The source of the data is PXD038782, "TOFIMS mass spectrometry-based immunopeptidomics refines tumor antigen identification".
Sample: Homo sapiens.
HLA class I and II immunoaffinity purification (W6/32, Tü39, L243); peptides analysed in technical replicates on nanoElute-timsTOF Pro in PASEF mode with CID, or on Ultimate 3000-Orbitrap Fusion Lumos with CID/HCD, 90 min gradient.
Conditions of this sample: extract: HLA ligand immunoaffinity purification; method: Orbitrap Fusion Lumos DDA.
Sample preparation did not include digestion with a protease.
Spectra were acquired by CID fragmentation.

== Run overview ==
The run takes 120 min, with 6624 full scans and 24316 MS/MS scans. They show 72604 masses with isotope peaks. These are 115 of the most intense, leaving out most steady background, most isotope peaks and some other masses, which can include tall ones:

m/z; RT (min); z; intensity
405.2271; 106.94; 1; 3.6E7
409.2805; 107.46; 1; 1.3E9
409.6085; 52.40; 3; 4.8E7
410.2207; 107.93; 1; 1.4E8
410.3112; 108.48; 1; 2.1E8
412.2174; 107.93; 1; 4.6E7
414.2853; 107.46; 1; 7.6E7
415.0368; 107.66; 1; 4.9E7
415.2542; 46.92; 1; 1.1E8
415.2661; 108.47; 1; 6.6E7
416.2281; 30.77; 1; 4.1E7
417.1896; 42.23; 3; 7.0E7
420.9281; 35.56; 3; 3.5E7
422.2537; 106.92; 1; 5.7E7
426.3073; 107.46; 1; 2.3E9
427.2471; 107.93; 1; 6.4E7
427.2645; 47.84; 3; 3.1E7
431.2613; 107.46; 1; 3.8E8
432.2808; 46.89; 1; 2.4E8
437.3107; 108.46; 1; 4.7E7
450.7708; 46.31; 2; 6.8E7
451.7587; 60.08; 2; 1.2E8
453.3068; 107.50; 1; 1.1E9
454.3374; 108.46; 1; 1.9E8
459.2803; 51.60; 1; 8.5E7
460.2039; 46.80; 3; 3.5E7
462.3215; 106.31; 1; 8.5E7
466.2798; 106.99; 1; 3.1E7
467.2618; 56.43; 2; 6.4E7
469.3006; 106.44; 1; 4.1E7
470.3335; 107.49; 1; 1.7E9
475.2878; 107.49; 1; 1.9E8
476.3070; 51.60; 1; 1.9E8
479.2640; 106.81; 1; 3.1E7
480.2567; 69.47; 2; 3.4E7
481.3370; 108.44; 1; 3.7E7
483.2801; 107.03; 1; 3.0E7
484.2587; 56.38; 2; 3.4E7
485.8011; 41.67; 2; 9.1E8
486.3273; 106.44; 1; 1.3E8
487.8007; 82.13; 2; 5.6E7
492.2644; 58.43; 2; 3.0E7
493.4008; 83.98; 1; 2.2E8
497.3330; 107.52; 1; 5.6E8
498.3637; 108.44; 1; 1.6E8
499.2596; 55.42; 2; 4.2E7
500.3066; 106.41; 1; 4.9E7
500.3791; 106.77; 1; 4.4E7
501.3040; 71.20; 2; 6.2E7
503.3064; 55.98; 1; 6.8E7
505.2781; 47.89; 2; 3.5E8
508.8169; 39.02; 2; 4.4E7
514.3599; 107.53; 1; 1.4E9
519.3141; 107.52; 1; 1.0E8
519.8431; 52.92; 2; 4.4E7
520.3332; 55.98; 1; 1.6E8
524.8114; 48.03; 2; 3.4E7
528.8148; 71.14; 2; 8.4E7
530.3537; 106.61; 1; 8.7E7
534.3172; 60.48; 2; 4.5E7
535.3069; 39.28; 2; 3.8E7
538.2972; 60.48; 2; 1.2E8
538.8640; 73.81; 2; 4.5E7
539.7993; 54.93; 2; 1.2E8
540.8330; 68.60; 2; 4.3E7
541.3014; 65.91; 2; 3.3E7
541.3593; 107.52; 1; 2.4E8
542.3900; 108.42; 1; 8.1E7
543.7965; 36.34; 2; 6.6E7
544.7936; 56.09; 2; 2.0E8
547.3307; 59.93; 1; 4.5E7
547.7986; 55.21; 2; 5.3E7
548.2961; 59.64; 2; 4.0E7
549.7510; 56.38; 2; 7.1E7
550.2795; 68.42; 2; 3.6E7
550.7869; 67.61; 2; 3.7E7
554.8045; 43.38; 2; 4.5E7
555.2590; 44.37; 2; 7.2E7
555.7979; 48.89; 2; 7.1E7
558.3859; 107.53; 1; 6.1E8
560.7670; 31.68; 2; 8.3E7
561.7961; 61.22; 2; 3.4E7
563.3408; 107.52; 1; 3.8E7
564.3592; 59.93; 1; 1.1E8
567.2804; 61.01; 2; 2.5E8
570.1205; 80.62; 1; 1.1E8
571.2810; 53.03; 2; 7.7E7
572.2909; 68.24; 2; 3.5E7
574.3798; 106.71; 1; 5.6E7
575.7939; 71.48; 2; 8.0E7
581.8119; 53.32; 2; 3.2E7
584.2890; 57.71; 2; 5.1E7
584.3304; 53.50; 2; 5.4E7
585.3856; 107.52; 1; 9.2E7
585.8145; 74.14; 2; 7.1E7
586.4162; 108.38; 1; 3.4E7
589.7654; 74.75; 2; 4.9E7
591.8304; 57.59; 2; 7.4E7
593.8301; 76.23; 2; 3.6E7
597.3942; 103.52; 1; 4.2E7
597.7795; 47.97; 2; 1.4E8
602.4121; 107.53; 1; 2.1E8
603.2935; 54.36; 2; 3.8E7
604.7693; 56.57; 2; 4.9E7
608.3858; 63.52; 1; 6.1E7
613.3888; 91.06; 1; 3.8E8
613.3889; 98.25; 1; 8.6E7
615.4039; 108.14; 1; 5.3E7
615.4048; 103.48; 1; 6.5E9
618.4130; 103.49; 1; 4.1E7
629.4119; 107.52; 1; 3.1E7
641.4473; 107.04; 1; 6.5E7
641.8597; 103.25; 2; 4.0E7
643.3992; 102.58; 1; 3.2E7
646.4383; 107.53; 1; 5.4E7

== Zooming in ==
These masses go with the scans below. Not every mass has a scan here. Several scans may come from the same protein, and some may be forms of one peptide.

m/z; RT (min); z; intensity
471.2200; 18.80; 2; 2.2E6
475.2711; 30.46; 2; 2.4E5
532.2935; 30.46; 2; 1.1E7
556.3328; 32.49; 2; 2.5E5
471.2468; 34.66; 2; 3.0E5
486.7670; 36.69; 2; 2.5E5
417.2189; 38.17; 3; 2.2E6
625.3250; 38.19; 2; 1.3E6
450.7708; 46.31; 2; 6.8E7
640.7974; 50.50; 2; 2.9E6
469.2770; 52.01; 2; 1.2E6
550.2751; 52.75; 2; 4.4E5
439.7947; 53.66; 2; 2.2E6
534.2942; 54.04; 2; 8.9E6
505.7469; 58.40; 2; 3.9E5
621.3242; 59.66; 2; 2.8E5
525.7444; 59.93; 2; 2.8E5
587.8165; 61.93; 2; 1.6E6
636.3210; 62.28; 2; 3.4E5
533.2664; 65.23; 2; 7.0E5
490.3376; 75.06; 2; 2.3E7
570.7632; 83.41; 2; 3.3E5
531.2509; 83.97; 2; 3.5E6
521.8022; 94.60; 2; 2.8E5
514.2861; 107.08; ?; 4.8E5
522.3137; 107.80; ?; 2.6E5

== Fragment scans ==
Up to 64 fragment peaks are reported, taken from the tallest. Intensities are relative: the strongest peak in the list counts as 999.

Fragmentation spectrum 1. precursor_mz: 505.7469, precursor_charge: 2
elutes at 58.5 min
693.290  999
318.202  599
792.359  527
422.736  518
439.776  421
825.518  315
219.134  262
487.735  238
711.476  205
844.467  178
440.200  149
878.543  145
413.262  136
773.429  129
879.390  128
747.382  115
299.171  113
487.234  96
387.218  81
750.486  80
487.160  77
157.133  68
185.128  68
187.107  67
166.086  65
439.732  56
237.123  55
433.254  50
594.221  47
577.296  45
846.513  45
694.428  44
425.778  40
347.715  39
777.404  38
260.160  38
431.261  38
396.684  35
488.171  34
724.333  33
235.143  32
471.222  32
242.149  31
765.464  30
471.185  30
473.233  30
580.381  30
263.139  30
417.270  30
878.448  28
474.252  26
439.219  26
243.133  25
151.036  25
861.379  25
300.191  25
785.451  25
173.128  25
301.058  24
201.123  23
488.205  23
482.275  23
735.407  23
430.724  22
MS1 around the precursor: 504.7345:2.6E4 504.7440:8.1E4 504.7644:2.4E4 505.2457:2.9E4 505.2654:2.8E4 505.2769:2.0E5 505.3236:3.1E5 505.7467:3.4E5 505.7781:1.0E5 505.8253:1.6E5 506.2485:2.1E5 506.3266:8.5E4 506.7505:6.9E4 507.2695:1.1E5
Peptide: PYM[+15.9949]DAVVSL
ID confidence: 99%
From: Phosphatidylinositol 4-kinase alpha (PI4KA, P42356)
Assigned peaks: 693.29: b6, 318.20: y3, 792.36: b7, 219.13: y2, 879.39: b8, 594.22: b5, 417.27: y4, 861.38: b8-H2O, 300.19: y3-H2O, 201.12: y2-H2O
Probably co-isolated: AINPKLLQL, charge 2, m/z 505.32; its peaks: 185.13: b2, 260.16: y2, 299.17: b3, 711.48: y6, 750.49: b7, 825.52: y7, 878.54: b8

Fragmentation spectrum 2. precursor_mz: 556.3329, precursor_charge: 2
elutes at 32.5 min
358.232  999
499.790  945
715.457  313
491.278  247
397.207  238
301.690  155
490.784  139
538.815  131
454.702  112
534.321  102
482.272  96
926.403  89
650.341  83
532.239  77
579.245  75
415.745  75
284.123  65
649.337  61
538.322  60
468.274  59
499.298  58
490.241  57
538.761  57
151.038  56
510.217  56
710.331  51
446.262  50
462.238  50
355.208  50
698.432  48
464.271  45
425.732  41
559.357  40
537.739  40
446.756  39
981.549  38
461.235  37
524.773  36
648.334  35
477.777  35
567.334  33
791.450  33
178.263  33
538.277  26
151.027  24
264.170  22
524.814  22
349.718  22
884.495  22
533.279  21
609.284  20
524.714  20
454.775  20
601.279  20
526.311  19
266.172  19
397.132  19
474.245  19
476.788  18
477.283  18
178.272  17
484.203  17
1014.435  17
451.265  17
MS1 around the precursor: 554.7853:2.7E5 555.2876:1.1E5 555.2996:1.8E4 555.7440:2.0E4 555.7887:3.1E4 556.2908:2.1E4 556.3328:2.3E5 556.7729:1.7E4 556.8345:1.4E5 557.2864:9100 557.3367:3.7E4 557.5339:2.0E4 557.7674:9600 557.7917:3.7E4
Peptide: LPADRRVTAL
ID confidence: 99%
From: Stabilin-1 (STAB1, Q9NY15)
Assigned peaks: 358.23: y6^2, 499.79: y9^2, 715.46: y6, 491.28: y9-NH3^2, 397.21: b4, 490.78: b9^2, 482.27: b9-NH3^2, 415.75: y7^2, 284.12: int. PAD, 446.26: b8-H2O^2, 355.21: b6^2, 698.43: y6-NH3, 559.36: y5, 446.76: b8-NH3^2, 981.55: y9-NH3, 791.45: b7-NH3, 264.17: b3-H2O, 349.72: y6-NH3^2, 884.50: y8-NH3, 451.27: y8^2

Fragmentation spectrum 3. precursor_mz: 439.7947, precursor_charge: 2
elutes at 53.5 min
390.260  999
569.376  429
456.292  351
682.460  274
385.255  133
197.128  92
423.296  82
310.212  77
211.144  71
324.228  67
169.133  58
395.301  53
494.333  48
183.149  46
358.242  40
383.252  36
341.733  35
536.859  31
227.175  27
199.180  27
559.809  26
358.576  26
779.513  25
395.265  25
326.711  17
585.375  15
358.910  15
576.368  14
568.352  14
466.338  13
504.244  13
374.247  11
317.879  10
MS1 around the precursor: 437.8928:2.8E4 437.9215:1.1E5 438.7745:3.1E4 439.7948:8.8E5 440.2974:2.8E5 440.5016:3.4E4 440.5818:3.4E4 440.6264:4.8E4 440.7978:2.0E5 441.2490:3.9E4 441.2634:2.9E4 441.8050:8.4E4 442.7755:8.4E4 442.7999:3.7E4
Peptide: VPILAPRI
ID confidence: 99%
From: ADP-ribosylation factor-like protein 6-interacting protein 1 (ARL6IP1, Q15041)
Assigned peaks: 390.26: y7^2, 569.38: y5, 456.29: y4, 682.46: y6, 385.26: y3, 197.13: b2, 423.30: b4, 310.21: b3, 211.14: int. PI, 324.23: int. PIL, 169.13: a2, 395.30: a4, 494.33: b5, 183.15: int. PI-CO, 341.73: y6^2, 227.18: int. IL, 199.18: int. IL-CO, 779.51: y7, 395.27: int. PILA, 466.34: a5, 374.25: b7^2

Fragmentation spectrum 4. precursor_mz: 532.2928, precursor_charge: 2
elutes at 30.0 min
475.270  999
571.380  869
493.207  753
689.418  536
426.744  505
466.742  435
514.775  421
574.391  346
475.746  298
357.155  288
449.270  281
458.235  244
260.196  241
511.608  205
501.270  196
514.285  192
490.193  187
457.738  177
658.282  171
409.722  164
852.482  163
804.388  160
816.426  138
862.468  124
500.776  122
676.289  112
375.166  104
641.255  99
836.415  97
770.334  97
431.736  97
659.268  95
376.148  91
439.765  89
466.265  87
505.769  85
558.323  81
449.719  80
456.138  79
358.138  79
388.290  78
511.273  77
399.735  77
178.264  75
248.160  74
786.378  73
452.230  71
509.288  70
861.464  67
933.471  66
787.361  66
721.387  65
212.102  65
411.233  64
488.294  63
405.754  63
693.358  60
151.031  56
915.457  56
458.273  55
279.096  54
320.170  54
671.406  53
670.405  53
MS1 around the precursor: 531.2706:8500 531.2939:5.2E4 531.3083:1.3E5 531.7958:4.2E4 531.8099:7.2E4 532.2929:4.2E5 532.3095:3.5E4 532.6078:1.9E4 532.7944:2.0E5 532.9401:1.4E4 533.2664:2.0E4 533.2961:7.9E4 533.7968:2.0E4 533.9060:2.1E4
Peptide: NPYDSVKKI
ID confidence: 99%
From: Ubiquitin D (UBD, O15205)
Assigned peaks: 475.27: y8^2, 689.42: y6, 426.74: y7^2, 466.74: b8^2, 574.39: y5, 357.16: b3-H2O, 458.24: b8-NH3^2, 260.20: y2, 490.19: b4, 457.74: b8-H2O^2, 658.28: b6-H2O, 852.48: y7, 804.39: b7, 676.29: b6, 375.17: b3, 659.27: b6-NH3, 376.15: int. PYD, 466.27: y8-H2O^2, 358.14: b3-NH3, 388.29: y3, 786.38: b7-H2O, 787.36: b7-NH3, 212.10: b2, 915.46: b8-NH3, 279.10: int. YD, 671.41: y6-H2O

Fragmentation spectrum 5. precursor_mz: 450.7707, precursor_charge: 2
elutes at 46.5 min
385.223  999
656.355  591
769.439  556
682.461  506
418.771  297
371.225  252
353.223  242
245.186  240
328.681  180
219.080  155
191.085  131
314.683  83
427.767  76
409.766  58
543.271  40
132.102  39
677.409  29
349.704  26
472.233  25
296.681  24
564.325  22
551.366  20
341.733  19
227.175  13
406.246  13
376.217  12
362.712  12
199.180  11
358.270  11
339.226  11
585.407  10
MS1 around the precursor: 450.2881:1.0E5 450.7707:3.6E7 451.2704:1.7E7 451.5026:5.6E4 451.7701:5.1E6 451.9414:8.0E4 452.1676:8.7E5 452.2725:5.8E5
Peptide: M[+15.9949]APRALLL
ID confidence: 99%
From: HLA class I histocompatibility antigen, C alpha chain (HLA-C, P10321)
Assigned peaks: 385.22: b7^2, 656.36: b6, 769.44: b7, 682.46: y6, 418.77: precursor-CH4SO^2, 245.19: y2, 328.68: b6^2, 219.08: b2, 191.09: a2, 543.27: b5, 132.10: y1, 472.23: b4, 551.37: int. PRALL, 341.73: y6^2, 227.18: y2-H2O, 376.22: b7-H2O^2, 358.27: y3, 585.41: y5

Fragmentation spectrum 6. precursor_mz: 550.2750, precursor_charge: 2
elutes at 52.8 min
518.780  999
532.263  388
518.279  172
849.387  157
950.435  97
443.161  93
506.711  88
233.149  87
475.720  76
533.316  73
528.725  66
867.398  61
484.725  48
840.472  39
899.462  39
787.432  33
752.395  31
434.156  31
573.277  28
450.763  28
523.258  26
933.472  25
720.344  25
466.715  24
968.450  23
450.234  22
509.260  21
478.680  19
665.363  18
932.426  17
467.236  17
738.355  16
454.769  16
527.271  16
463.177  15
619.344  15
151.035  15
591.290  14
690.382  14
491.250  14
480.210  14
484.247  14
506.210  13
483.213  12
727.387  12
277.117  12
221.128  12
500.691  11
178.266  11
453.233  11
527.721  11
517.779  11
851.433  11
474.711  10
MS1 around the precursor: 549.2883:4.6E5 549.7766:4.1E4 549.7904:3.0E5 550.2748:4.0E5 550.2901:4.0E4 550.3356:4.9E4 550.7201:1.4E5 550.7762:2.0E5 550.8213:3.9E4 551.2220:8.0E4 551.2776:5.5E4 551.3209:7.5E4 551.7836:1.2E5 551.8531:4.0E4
Peptide: EAFSRFETI
ID confidence: 99%
From: Stabilin-1 (STAB1, Q9NY15)
Assigned peaks: 849.39: b7-H2O, 950.44: b8-H2O, 233.15: y2, 475.72: b8-H2O^2, 867.40: b7, 484.73: b8^2, 899.46: y7, 752.40: y6, 573.28: b5-H2O, 720.34: b6-H2O, 968.45: b8, 450.23: y7^2, 509.26: y4, 665.36: y5, 738.36: b6, 591.29: b5, 491.25: y4-H2O

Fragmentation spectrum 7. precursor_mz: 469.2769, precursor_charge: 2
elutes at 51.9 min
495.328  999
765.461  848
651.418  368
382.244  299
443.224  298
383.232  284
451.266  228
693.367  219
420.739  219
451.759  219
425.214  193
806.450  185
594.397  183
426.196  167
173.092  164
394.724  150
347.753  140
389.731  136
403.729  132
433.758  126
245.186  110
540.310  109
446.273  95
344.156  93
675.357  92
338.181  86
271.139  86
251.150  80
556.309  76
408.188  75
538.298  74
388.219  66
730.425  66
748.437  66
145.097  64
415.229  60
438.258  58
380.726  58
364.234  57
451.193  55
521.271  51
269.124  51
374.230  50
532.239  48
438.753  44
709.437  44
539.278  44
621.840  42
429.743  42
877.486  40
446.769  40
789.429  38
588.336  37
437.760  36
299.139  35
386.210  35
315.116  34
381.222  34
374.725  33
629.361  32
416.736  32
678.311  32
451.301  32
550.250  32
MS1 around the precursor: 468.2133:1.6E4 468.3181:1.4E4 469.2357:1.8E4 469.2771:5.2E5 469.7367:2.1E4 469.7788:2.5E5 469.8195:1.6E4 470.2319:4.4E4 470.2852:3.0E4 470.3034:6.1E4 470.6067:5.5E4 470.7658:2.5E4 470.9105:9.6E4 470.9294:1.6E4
Peptide: ATNGVLHIL
ID confidence: 90%
Runners-up: ATNGVIHII 10%
The I/L forms fit the peaks equally well.
From: Stabilin-1 (STAB1, Q9NY15) (or a close relative)
Assigned peaks, taking the likeliest candidate: 495.33: y4, 765.46: y7, 651.42: y6, 382.24: y3, 443.22: b5, 383.23: y7^2, 693.37: b7, 425.21: b5-H2O, 806.45: b8, 594.40: y5, 426.20: b5-NH3, 173.09: b2, 394.72: b8-H2O^2, 403.73: b8^2, 433.76: y8^2, 245.19: y2, 344.16: b4, 675.36: b7-H2O, 338.18: b7-H2O^2, 271.14: int. NGV, 251.15: int. LH, 556.31: b6, 538.30: b6-H2O, 748.44: y7-NH3, 145.10: a2, 415.23: a5, 364.23: y3-H2O, 269.12: b3-H2O, 539.28: b6-NH3, 789.43: b8-NH3
Probably co-isolated: DAYTVQQL, charge 2, m/z 469.23; its peaks: 388.22: y3, 550.25: b5, 588.34: y5, 678.31: b6

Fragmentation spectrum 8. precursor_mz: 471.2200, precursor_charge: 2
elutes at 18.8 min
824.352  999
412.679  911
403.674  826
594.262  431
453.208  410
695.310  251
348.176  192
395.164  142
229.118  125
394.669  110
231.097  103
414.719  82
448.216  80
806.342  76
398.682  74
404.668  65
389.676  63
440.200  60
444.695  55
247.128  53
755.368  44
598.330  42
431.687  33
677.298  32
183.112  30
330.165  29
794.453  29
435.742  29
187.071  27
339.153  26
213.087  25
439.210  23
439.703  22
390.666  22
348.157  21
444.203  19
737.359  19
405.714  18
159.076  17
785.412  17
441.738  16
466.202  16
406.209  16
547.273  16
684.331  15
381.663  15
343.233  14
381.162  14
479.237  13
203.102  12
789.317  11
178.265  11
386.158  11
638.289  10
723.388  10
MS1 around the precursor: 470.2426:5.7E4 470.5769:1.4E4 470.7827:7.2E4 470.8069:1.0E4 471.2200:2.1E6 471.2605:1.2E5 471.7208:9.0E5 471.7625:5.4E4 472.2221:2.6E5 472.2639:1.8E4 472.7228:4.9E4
Peptide: DAAHAQTEV
ID confidence: 99%
From: Mitochondrial import receptor subunit TOM70 (TOMM70, O94826)
Assigned peaks: 824.35: b8, 412.68: b8^2, 403.67: b8-H2O^2, 594.26: b6, 695.31: b7, 348.18: y3, 395.16: b4, 229.12: y2-H2O, 231.10: int. TE, 806.34: b8-H2O, 247.13: y2, 755.37: y7, 677.30: b7-H2O, 330.17: y3-H2O, 187.07: b2, 339.15: b7-H2O^2, 213.09: int. TE-H2O, 348.16: b7^2, 737.36: y7-H2O, 159.08: a2, 466.20: b5, 547.27: y5, 684.33: y6, 203.10: int. TE-CO

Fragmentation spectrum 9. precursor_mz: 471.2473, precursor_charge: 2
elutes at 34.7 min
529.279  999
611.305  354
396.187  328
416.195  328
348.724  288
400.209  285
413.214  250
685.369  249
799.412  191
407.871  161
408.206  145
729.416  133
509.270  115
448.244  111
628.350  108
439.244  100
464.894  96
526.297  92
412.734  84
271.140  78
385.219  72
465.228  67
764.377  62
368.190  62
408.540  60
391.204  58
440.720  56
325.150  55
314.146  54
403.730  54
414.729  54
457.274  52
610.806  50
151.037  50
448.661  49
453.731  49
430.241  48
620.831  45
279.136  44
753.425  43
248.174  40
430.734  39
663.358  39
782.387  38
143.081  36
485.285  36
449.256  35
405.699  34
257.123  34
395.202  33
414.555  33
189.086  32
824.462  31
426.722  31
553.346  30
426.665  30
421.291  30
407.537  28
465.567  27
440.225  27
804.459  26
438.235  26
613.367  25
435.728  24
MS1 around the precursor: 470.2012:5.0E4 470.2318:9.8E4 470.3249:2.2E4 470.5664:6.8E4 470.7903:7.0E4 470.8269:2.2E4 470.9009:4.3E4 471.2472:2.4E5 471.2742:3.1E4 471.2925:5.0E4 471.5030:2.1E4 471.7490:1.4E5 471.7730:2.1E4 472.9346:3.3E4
Peptide: AANGVIHM[+15.9949]L
ID confidence: 99%
From: Stabilin-1 (STAB1, Q9NY15)
Assigned peaks: 529.28: y4, 396.19: b5-NH3, 416.20: y3, 400.21: y7^2, 413.21: b5, 685.37: y6, 799.41: y7, 509.27: b6-NH3, 628.35: y5, 439.24: precursor-CH4SO^2, 526.30: b6, 271.14: int. NGV, 385.22: a5, 314.15: b4, 403.73: y8-CH4SO^2, 279.14: y2, 663.36: b7, 782.39: y7-NH3, 143.08: b2, 405.70: b8^2, 257.12: b3, 395.20: b5-H2O, 435.73: y8^2

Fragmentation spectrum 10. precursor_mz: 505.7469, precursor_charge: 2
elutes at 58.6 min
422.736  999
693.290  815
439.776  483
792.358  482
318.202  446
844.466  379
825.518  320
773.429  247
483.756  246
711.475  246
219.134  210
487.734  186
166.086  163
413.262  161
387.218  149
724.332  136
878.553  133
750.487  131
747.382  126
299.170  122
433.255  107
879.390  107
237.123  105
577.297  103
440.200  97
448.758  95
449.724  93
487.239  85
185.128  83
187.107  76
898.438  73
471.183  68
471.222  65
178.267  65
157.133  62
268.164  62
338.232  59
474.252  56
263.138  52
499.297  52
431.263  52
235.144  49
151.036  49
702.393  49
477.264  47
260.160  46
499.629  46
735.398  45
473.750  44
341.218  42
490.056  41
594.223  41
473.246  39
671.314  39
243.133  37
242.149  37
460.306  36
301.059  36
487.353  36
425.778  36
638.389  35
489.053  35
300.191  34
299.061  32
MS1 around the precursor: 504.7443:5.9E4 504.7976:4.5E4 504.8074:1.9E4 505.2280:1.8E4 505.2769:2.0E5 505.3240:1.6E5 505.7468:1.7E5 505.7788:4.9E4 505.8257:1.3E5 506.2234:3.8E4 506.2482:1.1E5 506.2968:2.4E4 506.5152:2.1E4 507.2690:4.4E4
Same precursor as scan 1 and at about the same time. The peaks in common include scan 1's b5, b6, b7, b8, y2 and y3.
Peptide: PYM[+15.9949]DAVVSL
ID confidence: 99%
From: Phosphatidylinositol 4-kinase alpha (PI4KA, P42356)
Assigned peaks: 693.29: b6, 792.36: b7, 318.20: y3, 219.13: y2, 879.39: b8, 473.75: precursor-CH4SO^2, 594.22: b5, 300.19: y3-H2O
Probably co-isolated: AINPKLLQL, charge 2, m/z 505.32; its peaks: 185.13: b2, 260.16: y2, 299.17: b3, 711.48: y6, 750.49: b7, 825.52: y7

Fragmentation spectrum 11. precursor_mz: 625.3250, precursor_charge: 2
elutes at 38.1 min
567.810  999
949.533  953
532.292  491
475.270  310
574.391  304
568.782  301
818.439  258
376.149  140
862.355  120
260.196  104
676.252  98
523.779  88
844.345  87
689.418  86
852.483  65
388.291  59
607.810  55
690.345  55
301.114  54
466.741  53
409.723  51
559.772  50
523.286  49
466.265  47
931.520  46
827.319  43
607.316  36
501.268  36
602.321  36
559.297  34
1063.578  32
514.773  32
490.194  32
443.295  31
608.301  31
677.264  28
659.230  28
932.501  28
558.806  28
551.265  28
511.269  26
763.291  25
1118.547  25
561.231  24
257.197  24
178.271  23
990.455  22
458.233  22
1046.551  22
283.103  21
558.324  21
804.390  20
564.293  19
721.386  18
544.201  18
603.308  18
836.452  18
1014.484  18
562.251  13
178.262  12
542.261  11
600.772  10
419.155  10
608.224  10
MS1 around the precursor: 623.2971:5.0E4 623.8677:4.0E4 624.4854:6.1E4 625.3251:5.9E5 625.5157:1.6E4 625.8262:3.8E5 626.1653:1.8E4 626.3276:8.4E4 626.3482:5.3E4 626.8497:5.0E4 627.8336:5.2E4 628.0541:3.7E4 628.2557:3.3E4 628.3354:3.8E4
Against scan 4, this peptide measures about 186.06 Da heavier. Shared peaks include scan 4's y2, y3, y5, y6, y7 and y8^2. Moved by the same mass, divided by the ion's charge: scan 4's b3 to 561.23 (b5 here), b4 to 676.25 (b6 here), b6 to 862.36 (b8 here), b7 to 990.46 (b9 here), b8^2 to 559.77 (b10^2 here).
Peptide: DANPYDSVKKI
ID confidence: 99%
From: Ubiquitin D (UBD, O15205)
Assigned peaks: 567.81: y10^2, 949.53: y8, 532.29: y9^2, 475.27: y8^2, 574.39: y5, 376.15: int. PYD, 862.36: b8, 260.20: y2, 676.25: b6, 523.78: y9-NH3^2, 844.35: b8-H2O, 689.42: y6, 852.48: y7, 388.29: y3, 690.35: int. PYDSVK, 301.11: b3, 559.77: b10^2, 523.29: y9-H2O^2, 466.27: y8-H2O^2, 931.52: y8-H2O, 559.30: y10-NH3^2, 1063.58: y9, 490.19: int. NPYD, 443.30: int. SVKK, 659.23: b6-NH3, 932.50: y8-NH3, 558.81: y10-H2O^2, 551.27: b10-NH3^2, 763.29: b7, 1118.55: b10, 561.23: b5, 257.20: int. KK, 990.46: b9, 1046.55: y9-NH3, 283.10: b3-H2O, 544.20: b5-NH3, 562.25: int. PYDSV

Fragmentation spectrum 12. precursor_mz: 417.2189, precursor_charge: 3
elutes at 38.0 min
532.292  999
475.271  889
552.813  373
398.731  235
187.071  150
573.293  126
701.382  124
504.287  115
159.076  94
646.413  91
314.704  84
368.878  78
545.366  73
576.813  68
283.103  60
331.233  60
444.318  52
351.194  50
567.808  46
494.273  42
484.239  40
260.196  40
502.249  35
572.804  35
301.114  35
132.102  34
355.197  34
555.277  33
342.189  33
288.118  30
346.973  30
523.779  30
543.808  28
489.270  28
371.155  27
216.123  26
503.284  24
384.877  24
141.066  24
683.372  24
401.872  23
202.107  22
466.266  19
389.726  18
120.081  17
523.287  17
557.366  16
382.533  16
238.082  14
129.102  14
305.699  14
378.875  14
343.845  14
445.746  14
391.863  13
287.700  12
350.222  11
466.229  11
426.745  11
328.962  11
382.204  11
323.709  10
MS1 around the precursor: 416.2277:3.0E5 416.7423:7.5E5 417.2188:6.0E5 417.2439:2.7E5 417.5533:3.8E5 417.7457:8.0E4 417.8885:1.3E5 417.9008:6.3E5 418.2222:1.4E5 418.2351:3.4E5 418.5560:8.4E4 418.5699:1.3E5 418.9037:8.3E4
The same neutral mass as scan 11, in a different charge state and at about the same time. Shared peaks include scan 11's b3, y2, y8^2, y9^2 and y10^2.
Peptide: DANPYDSVKKI
ID confidence: 99%
From: Ubiquitin D (UBD, O15205)
Assigned peaks: 532.29: y9^2, 475.27: y8^2, 187.07: b2, 159.08: a2, 283.10: b3-H2O, 567.81: y10^2, 260.20: y2, 301.11: b3, 132.10: y1, 355.20: y9^3, 523.78: y9-NH3^2, 466.27: y8-H2O^2, 523.29: y9-H2O^2, 557.37: y5-NH3, 378.88: y10^3, 287.70: y5^2, 426.75: y7^2

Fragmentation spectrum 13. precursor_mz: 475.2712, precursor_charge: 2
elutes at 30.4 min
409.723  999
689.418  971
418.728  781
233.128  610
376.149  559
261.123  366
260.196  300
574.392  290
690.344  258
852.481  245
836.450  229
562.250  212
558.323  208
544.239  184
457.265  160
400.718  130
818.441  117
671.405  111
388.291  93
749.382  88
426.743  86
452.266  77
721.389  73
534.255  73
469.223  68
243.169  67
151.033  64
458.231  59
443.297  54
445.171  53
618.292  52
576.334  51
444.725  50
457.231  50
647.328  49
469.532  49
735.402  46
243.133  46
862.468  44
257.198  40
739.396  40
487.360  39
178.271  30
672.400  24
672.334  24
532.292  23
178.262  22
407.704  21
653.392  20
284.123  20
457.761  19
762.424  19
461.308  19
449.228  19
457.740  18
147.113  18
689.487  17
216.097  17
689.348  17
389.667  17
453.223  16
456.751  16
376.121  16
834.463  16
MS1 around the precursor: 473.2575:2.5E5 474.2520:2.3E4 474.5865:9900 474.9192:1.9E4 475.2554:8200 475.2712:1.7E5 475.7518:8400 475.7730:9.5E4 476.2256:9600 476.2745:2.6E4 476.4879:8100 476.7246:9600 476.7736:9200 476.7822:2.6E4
Against scan 4, the neutral mass is about 114.04 Da lighter. Recurring here: that scan's y2, y3, y5, y6, y7 and y7^2. Moved by the same mass, divided by the ion's charge: scan 4's b3 to 261.12 (b2 here), b4 to 376.15 (b3 here), b6 to 562.25 (b5 here), b7 to 690.34 (b6 here), b8^2 to 409.72 (b7^2 here).
Peptide: PYDSVKKI
ID confidence: 99%
From: Ubiquitin D (UBD, O15205)
Assigned peaks: 409.72: b7^2, 689.42: y6, 233.13: a2, 376.15: b3, 261.12: b2, 260.20: y2, 574.39: y5, 690.34: b6, 852.48: y7, 562.25: b5, 544.24: b5-H2O, 400.72: b7-H2O^2, 818.44: b7, 671.41: y6-H2O, 388.29: y3, 426.74: y7^2, 534.26: a5, 243.17: y2-NH3, 443.30: int. SVKK, 445.17: b4-H2O, 257.20: int. KK, 487.36: y4, 672.33: b6-H2O, 834.46: y7-H2O

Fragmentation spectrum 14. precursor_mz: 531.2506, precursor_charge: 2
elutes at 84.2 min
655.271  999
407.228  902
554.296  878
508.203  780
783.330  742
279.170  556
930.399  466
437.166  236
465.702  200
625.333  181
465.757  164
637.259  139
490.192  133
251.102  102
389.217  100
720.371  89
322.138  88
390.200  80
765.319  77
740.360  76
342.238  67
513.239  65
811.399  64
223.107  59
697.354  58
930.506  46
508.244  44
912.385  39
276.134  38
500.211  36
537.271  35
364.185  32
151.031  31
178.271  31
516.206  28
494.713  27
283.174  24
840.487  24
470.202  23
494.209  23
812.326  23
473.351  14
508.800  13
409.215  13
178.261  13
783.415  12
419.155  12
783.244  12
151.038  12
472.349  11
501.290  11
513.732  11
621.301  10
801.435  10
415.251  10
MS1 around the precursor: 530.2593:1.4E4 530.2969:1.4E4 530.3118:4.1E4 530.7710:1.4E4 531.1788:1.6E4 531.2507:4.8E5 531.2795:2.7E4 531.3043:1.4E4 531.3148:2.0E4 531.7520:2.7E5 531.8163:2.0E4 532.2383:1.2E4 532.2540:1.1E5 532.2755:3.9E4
Peptide: SYADAFQFL
ID confidence: 99%
From: Retrotransposon Gag-like protein 5 (RTL5, Q5HYW3)
Assigned peaks: 655.27: b6, 407.23: y3, 554.30: y4, 508.20: b5, 783.33: b7, 279.17: y2, 930.40: b8, 437.17: b4, 625.33: y5, 637.26: b6-H2O, 490.19: b5-H2O, 251.10: b2, 389.22: y3-H2O, 322.14: b3, 390.20: y3-NH3, 765.32: b7-H2O, 740.36: y6, 811.40: y7, 223.11: a2, 912.39: b8-H2O, 276.13: int. FQ, 537.27: y4-NH3, 419.16: b4-H2O

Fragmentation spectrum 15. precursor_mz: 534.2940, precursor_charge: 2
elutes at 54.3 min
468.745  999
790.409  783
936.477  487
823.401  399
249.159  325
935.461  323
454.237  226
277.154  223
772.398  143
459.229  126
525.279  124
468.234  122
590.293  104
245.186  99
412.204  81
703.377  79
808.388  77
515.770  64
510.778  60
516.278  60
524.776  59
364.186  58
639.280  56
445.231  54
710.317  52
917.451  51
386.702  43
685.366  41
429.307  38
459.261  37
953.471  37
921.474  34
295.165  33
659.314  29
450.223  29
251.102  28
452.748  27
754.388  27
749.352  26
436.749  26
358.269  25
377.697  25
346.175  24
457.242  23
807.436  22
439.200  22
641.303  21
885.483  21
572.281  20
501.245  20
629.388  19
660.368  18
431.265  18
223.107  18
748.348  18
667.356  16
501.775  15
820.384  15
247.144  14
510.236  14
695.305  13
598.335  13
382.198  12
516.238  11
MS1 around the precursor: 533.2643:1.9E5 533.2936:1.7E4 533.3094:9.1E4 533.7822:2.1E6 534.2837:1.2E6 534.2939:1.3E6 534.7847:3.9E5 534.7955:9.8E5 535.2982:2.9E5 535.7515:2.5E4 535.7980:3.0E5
Peptide: KYM[+15.9949]AEALLL
ID confidence: 99%
From: Mitochondrial import receptor subunit TOM70 (TOMM70, O94826)
Assigned peaks: 468.75: b8^2, 936.48: b8, 823.40: b7, 245.19: y2, 412.20: b7^2, 639.28: b5, 710.32: b6, 429.31: y4, 921.47: y8-H2O, 358.27: y3, 439.20: b3, 629.39: y6, 510.24: b4
Probably co-isolated: LYSLAHSYL, charge 2, m/z 533.78; its peaks: 277.15: b2, 295.17: y2, 364.19: b3, 382.20: y3, 590.29: y5, 685.37: b6, 703.38: y6, 772.40: b7, 790.41: y7, 935.46: b8, 953.47: y8

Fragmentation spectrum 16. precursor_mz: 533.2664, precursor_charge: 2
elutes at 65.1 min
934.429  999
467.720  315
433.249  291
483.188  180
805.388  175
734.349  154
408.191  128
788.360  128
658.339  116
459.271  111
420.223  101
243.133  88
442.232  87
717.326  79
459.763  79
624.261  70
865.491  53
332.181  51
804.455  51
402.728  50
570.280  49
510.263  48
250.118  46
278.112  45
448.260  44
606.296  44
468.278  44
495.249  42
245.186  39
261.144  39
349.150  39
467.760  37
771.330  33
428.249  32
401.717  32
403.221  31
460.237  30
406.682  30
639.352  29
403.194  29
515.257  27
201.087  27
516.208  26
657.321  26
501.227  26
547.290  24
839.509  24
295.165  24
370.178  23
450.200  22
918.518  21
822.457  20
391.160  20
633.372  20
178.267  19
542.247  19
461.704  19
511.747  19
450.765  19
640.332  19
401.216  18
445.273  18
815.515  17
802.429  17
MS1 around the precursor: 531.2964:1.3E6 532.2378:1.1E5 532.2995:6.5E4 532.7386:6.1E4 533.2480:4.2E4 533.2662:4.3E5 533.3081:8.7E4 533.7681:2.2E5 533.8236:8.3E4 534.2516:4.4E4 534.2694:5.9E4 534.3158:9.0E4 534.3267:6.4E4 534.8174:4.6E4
Peptide: FPYPTQAEL
ID confidence: 95%
From: Zinc fingers and homeoboxes protein 2 (ZHX2, Q9Y6X8)
Assigned peaks: 934.43: b8, 805.39: b7, 734.35: b6, 408.19: b3, 788.36: b7-NH3, 658.34: y6, 243.13: y2-H2O, 442.23: y4-H2O, 717.33: b6-NH3, 332.18: y3, 606.30: b5, 261.14: y2, 460.24: y4, 201.09: int. AE, 640.33: y6-H2O

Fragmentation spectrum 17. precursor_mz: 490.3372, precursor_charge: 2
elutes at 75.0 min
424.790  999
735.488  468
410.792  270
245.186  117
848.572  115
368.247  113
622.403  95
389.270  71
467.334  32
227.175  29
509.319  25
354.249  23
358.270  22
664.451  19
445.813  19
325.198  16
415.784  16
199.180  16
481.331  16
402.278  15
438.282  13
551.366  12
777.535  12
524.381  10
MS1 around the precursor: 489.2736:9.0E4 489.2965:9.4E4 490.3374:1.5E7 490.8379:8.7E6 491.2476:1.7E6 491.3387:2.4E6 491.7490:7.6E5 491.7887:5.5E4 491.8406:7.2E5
Peptide: APRALLLLL
ID confidence: 45%
Runners-up: LARPALLLL 45%; ARPALLLLL 5%
Another sequence also explains some of the peaks.
From: HLA class I histocompatibility antigen, C alpha chain (HLA-C, P10321), if the peptide is right
Assigned peaks, taking the likeliest candidate: 424.79: b8^2, 735.49: b7, 245.19: y2, 848.57: b8, 368.25: b7^2, 622.40: b6, 227.18: y2-H2O, 509.32: b5, 358.27: y3, 664.45: int. PRALLL, 325.20: b3, 415.78: b8-H2O^2, 481.33: precursor-H2O^2, 438.28: int. PRAL, 551.37: int. PRALL

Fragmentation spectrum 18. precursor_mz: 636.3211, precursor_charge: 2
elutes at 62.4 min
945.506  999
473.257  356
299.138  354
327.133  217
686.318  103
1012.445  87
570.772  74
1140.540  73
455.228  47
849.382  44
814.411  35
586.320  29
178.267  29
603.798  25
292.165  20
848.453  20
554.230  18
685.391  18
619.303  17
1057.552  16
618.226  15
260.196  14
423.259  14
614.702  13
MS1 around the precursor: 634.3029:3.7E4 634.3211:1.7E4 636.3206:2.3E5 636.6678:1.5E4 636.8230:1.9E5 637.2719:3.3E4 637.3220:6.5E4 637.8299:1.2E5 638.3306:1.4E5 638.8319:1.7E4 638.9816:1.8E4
Peptide: YYPYVYYKI
ID confidence: 99%
From: V-type proton ATPase subunit C 1 (ATP6V1C1, P21283)
Assigned peaks: 945.51: y7, 473.26: y7^2, 299.14: a2, 327.13: b2, 686.32: b5, 1012.45: b7, 570.77: b8^2, 1140.54: b8, 455.23: int. YYK, 849.38: b6, 814.41: int. PYVYYK, 586.32: y4, 292.17: int. YK, 848.45: y6, 685.39: y5, 260.20: y2, 423.26: y3

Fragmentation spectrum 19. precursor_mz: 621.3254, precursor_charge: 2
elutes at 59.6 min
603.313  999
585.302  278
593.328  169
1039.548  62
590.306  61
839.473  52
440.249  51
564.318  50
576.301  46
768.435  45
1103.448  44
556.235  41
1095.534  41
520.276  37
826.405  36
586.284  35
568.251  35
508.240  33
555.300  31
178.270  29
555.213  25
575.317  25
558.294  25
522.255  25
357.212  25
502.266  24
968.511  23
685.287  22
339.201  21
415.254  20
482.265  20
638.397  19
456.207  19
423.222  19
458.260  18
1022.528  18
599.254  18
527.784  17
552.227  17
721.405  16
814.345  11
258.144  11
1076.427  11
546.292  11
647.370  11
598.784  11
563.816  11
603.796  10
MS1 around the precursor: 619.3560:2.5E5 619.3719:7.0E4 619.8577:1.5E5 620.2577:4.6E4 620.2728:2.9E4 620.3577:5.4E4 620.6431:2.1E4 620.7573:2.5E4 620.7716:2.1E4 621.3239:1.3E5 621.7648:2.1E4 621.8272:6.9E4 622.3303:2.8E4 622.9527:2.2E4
Peptide: TTAEAFTM[+15.9949]LLK
ID confidence: 90%
From: BTB/POZ domain-containing protein 9 (BTBD9, Q96Q07)
Assigned peaks: 1039.55: y9, 839.47: y7, 768.44: y6, 1095.53: b10, 520.28: y9^2, 968.51: y8, 456.21: b5-H2O, 1022.53: y9-NH3

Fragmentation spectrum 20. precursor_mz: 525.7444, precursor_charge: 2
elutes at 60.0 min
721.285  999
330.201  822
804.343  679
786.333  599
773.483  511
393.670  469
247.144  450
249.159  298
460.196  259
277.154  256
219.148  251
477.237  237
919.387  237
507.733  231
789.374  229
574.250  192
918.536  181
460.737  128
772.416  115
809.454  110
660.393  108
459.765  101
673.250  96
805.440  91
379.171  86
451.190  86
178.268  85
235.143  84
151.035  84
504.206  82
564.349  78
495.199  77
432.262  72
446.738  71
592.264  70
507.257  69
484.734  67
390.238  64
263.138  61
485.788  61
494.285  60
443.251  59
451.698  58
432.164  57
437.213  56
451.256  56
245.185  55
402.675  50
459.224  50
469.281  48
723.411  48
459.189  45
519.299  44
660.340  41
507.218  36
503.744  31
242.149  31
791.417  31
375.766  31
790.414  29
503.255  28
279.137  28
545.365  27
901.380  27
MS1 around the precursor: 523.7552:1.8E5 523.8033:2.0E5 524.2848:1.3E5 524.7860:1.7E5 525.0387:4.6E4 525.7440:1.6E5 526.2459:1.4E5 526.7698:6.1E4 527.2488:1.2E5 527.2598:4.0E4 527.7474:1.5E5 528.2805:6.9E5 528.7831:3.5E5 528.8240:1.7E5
Peptide: VFPDDM[+15.9949]PTL
ID confidence: 99%
From: Histone-lysine N-methyltransferase 2A (KMT2A, Q03164)
Assigned peaks: 721.29: b6, 330.20: y3, 804.34: y7, 786.33: y7-H2O, 247.14: b2, 219.15: a2, 477.24: y4, 919.39: b8, 574.25: b5, 673.25: int. PDDM[+15.9949]PT, 592.26: y5, 459.22: b4, 901.38: b8-H2O

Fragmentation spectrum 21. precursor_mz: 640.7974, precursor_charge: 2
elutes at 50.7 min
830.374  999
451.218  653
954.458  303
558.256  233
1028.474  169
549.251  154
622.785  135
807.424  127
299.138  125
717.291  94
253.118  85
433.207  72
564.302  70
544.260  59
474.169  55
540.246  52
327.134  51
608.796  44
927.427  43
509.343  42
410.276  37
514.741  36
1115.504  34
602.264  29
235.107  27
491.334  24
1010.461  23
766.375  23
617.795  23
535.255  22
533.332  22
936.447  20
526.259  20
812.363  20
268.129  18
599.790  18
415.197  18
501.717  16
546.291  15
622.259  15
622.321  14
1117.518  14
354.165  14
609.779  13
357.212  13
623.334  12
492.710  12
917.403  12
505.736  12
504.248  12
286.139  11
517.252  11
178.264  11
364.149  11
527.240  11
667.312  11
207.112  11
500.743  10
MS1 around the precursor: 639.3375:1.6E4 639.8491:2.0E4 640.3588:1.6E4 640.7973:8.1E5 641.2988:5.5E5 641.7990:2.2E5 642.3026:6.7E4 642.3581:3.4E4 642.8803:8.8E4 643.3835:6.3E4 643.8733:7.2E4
Peptide: YYM[+15.9949]KDLPTSF
ID confidence: 99%
From: Phosphatidylinositol 4-kinase alpha (PI4KA, P42356)
Assigned peaks: 830.37: b6, 451.22: y4, 954.46: y8, 558.26: b9^2, 1028.47: b8, 549.25: b9-H2O^2, 807.42: y7, 299.14: a2, 717.29: b5, 253.12: y2, 433.21: y4-H2O, 564.30: y5, 474.17: b3, 327.13: b2, 608.80: precursor-CH4SO^2, 927.43: b7, 514.74: b8^2, 1115.50: b9, 602.26: b4, 235.11: y2-H2O, 1010.46: b8-H2O, 766.38: b6-CH4SO, 936.45: y8-H2O, 812.36: b6-H2O, 268.13: int. PTS-H2O, 546.29: y5-H2O, 1117.52: y9, 354.17: y3, 357.21: int. KDL, 505.74: b8-H2O^2, 504.25: int. M[+15.9949]KDL, 286.14: int. PTS

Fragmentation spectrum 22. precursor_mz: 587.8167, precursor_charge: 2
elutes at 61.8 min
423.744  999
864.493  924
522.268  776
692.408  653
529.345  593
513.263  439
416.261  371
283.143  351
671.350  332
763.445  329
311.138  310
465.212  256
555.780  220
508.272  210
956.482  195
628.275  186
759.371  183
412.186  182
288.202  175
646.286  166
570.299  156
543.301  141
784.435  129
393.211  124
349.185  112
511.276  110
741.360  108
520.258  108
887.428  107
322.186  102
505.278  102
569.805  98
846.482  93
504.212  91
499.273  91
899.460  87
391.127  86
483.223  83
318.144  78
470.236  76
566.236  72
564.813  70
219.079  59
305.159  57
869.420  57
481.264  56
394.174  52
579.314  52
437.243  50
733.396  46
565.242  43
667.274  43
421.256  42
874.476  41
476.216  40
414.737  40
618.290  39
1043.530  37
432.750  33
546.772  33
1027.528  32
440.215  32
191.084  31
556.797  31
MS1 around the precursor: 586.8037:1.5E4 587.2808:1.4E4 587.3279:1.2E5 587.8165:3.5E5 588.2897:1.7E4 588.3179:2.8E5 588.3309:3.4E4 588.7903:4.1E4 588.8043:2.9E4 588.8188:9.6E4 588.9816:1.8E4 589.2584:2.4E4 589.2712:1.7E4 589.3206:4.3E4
Peptide: FYTAYLQRL
ID confidence: 99%
From: Sulfhydryl oxidase 1 (QSOX1, O00391)
Assigned peaks: 423.74: y7-H2O^2, 864.49: y7, 522.27: b8^2, 692.41: y5, 529.35: y4, 513.26: b8-H2O^2, 416.26: y3, 283.14: a2, 763.45: y6, 311.14: b2, 465.21: b4-H2O, 628.28: b5-H2O, 759.37: b6, 412.19: b3, 288.20: y2, 646.29: b5, 741.36: b6-H2O, 887.43: b7, 505.28: y8-H2O^2, 846.48: y7-H2O, 483.22: b4, 869.42: b7-H2O, 394.17: b3-H2O, 618.29: a5, 1043.53: b8, 432.75: y7^2

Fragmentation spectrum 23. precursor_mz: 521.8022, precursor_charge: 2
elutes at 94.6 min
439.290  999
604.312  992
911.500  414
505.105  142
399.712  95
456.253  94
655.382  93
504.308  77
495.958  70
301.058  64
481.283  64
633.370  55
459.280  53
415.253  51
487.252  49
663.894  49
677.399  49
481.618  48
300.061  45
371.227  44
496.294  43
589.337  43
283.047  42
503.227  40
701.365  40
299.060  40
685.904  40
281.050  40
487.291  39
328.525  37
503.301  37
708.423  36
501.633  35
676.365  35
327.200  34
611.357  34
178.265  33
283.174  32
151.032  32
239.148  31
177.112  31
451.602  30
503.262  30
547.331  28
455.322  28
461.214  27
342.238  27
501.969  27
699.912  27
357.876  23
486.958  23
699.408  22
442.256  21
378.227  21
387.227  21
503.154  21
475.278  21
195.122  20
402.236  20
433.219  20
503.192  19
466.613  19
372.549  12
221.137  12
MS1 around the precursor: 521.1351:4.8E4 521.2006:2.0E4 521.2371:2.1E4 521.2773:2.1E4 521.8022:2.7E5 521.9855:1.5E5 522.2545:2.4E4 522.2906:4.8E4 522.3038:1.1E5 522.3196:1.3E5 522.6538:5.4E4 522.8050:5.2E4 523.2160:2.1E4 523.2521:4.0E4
Peptide: YPFPVPPLL
ID confidence: 90%
From: Double-stranded RNA-binding protein Staufen homolog 1 (STAU1, O95793)
Assigned peaks: 439.29: y4, 604.31: b5, 911.50: b8, 701.37: b6, 342.24: y3

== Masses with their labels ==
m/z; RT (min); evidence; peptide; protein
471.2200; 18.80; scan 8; DAAHAQTEV; TOMM70
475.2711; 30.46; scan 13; PYDSVKKI; UBD
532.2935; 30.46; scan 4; NPYDSVKKI; UBD
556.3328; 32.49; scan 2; LPADRRVTAL; STAB1
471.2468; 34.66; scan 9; AANGVIHM[+15.9949]L; STAB1
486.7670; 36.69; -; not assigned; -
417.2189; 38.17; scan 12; DANPYDSVKKI; UBD
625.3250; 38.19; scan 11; DANPYDSVKKI; UBD
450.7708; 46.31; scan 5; M[+15.9949]APRALLL; HLA-C
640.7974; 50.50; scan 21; YYM[+15.9949]KDLPTSF; PI4KA
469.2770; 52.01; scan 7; ATNGVLHIL; STAB1 (or a close relative)
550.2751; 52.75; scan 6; EAFSRFETI; STAB1
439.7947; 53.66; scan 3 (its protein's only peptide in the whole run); VPILAPRI; ARL6IP1 (rests on one peptide)
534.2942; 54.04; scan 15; KYM[+15.9949]AEALLL; TOMM70
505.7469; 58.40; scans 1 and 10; PYM[+15.9949]DAVVSL; PI4KA
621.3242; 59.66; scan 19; TTAEAFTM[+15.9949]LLK; BTBD9
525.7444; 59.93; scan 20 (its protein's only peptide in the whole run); VFPDDM[+15.9949]PTL; KMT2A (rests on one peptide)
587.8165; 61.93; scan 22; FYTAYLQRL; QSOX1
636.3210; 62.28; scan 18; YYPYVYYKI; ATP6V1C1
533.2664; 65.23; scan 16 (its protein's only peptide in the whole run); FPYPTQAEL; ZHX2 (rests on one peptide)
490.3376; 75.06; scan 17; APRALLLLL (only a guess); HLA-C, if the peptide is right
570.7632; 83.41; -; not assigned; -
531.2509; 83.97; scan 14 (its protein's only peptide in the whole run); SYADAFQFL; RTL5 (rests on one peptide)
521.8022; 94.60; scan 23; YPFPVPPLL; STAU1
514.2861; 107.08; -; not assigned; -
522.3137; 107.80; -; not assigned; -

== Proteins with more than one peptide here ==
- Scans 1, 10 and 21: 2 peptides of Phosphatidylinositol 4-kinase alpha (PI4KA, P42356). These scans cover residues 386-395 and 2029-2037 of its 2102 residues.
- Scans 2, 6, 7 and 9: 4 peptides of Stabilin-1 (STAB1, Q9NY15). These scans cover residues 517-525, 629-637, 1015-1024 and 1106-1114 of its 2570 residues. 1 of the peptides could also come from a close relative.
- Scans 4, 11, 12 and 13: 3 peptides of Ubiquitin D (UBD, O15205). These scans cover residues 23-33 of its 165 residues.
- Scans 8 and 15: 2 peptides of Mitochondrial import receptor subunit TOM70 (TOMM70, O94826). These scans cover residues 326-334 and 589-597 of its 608 residues.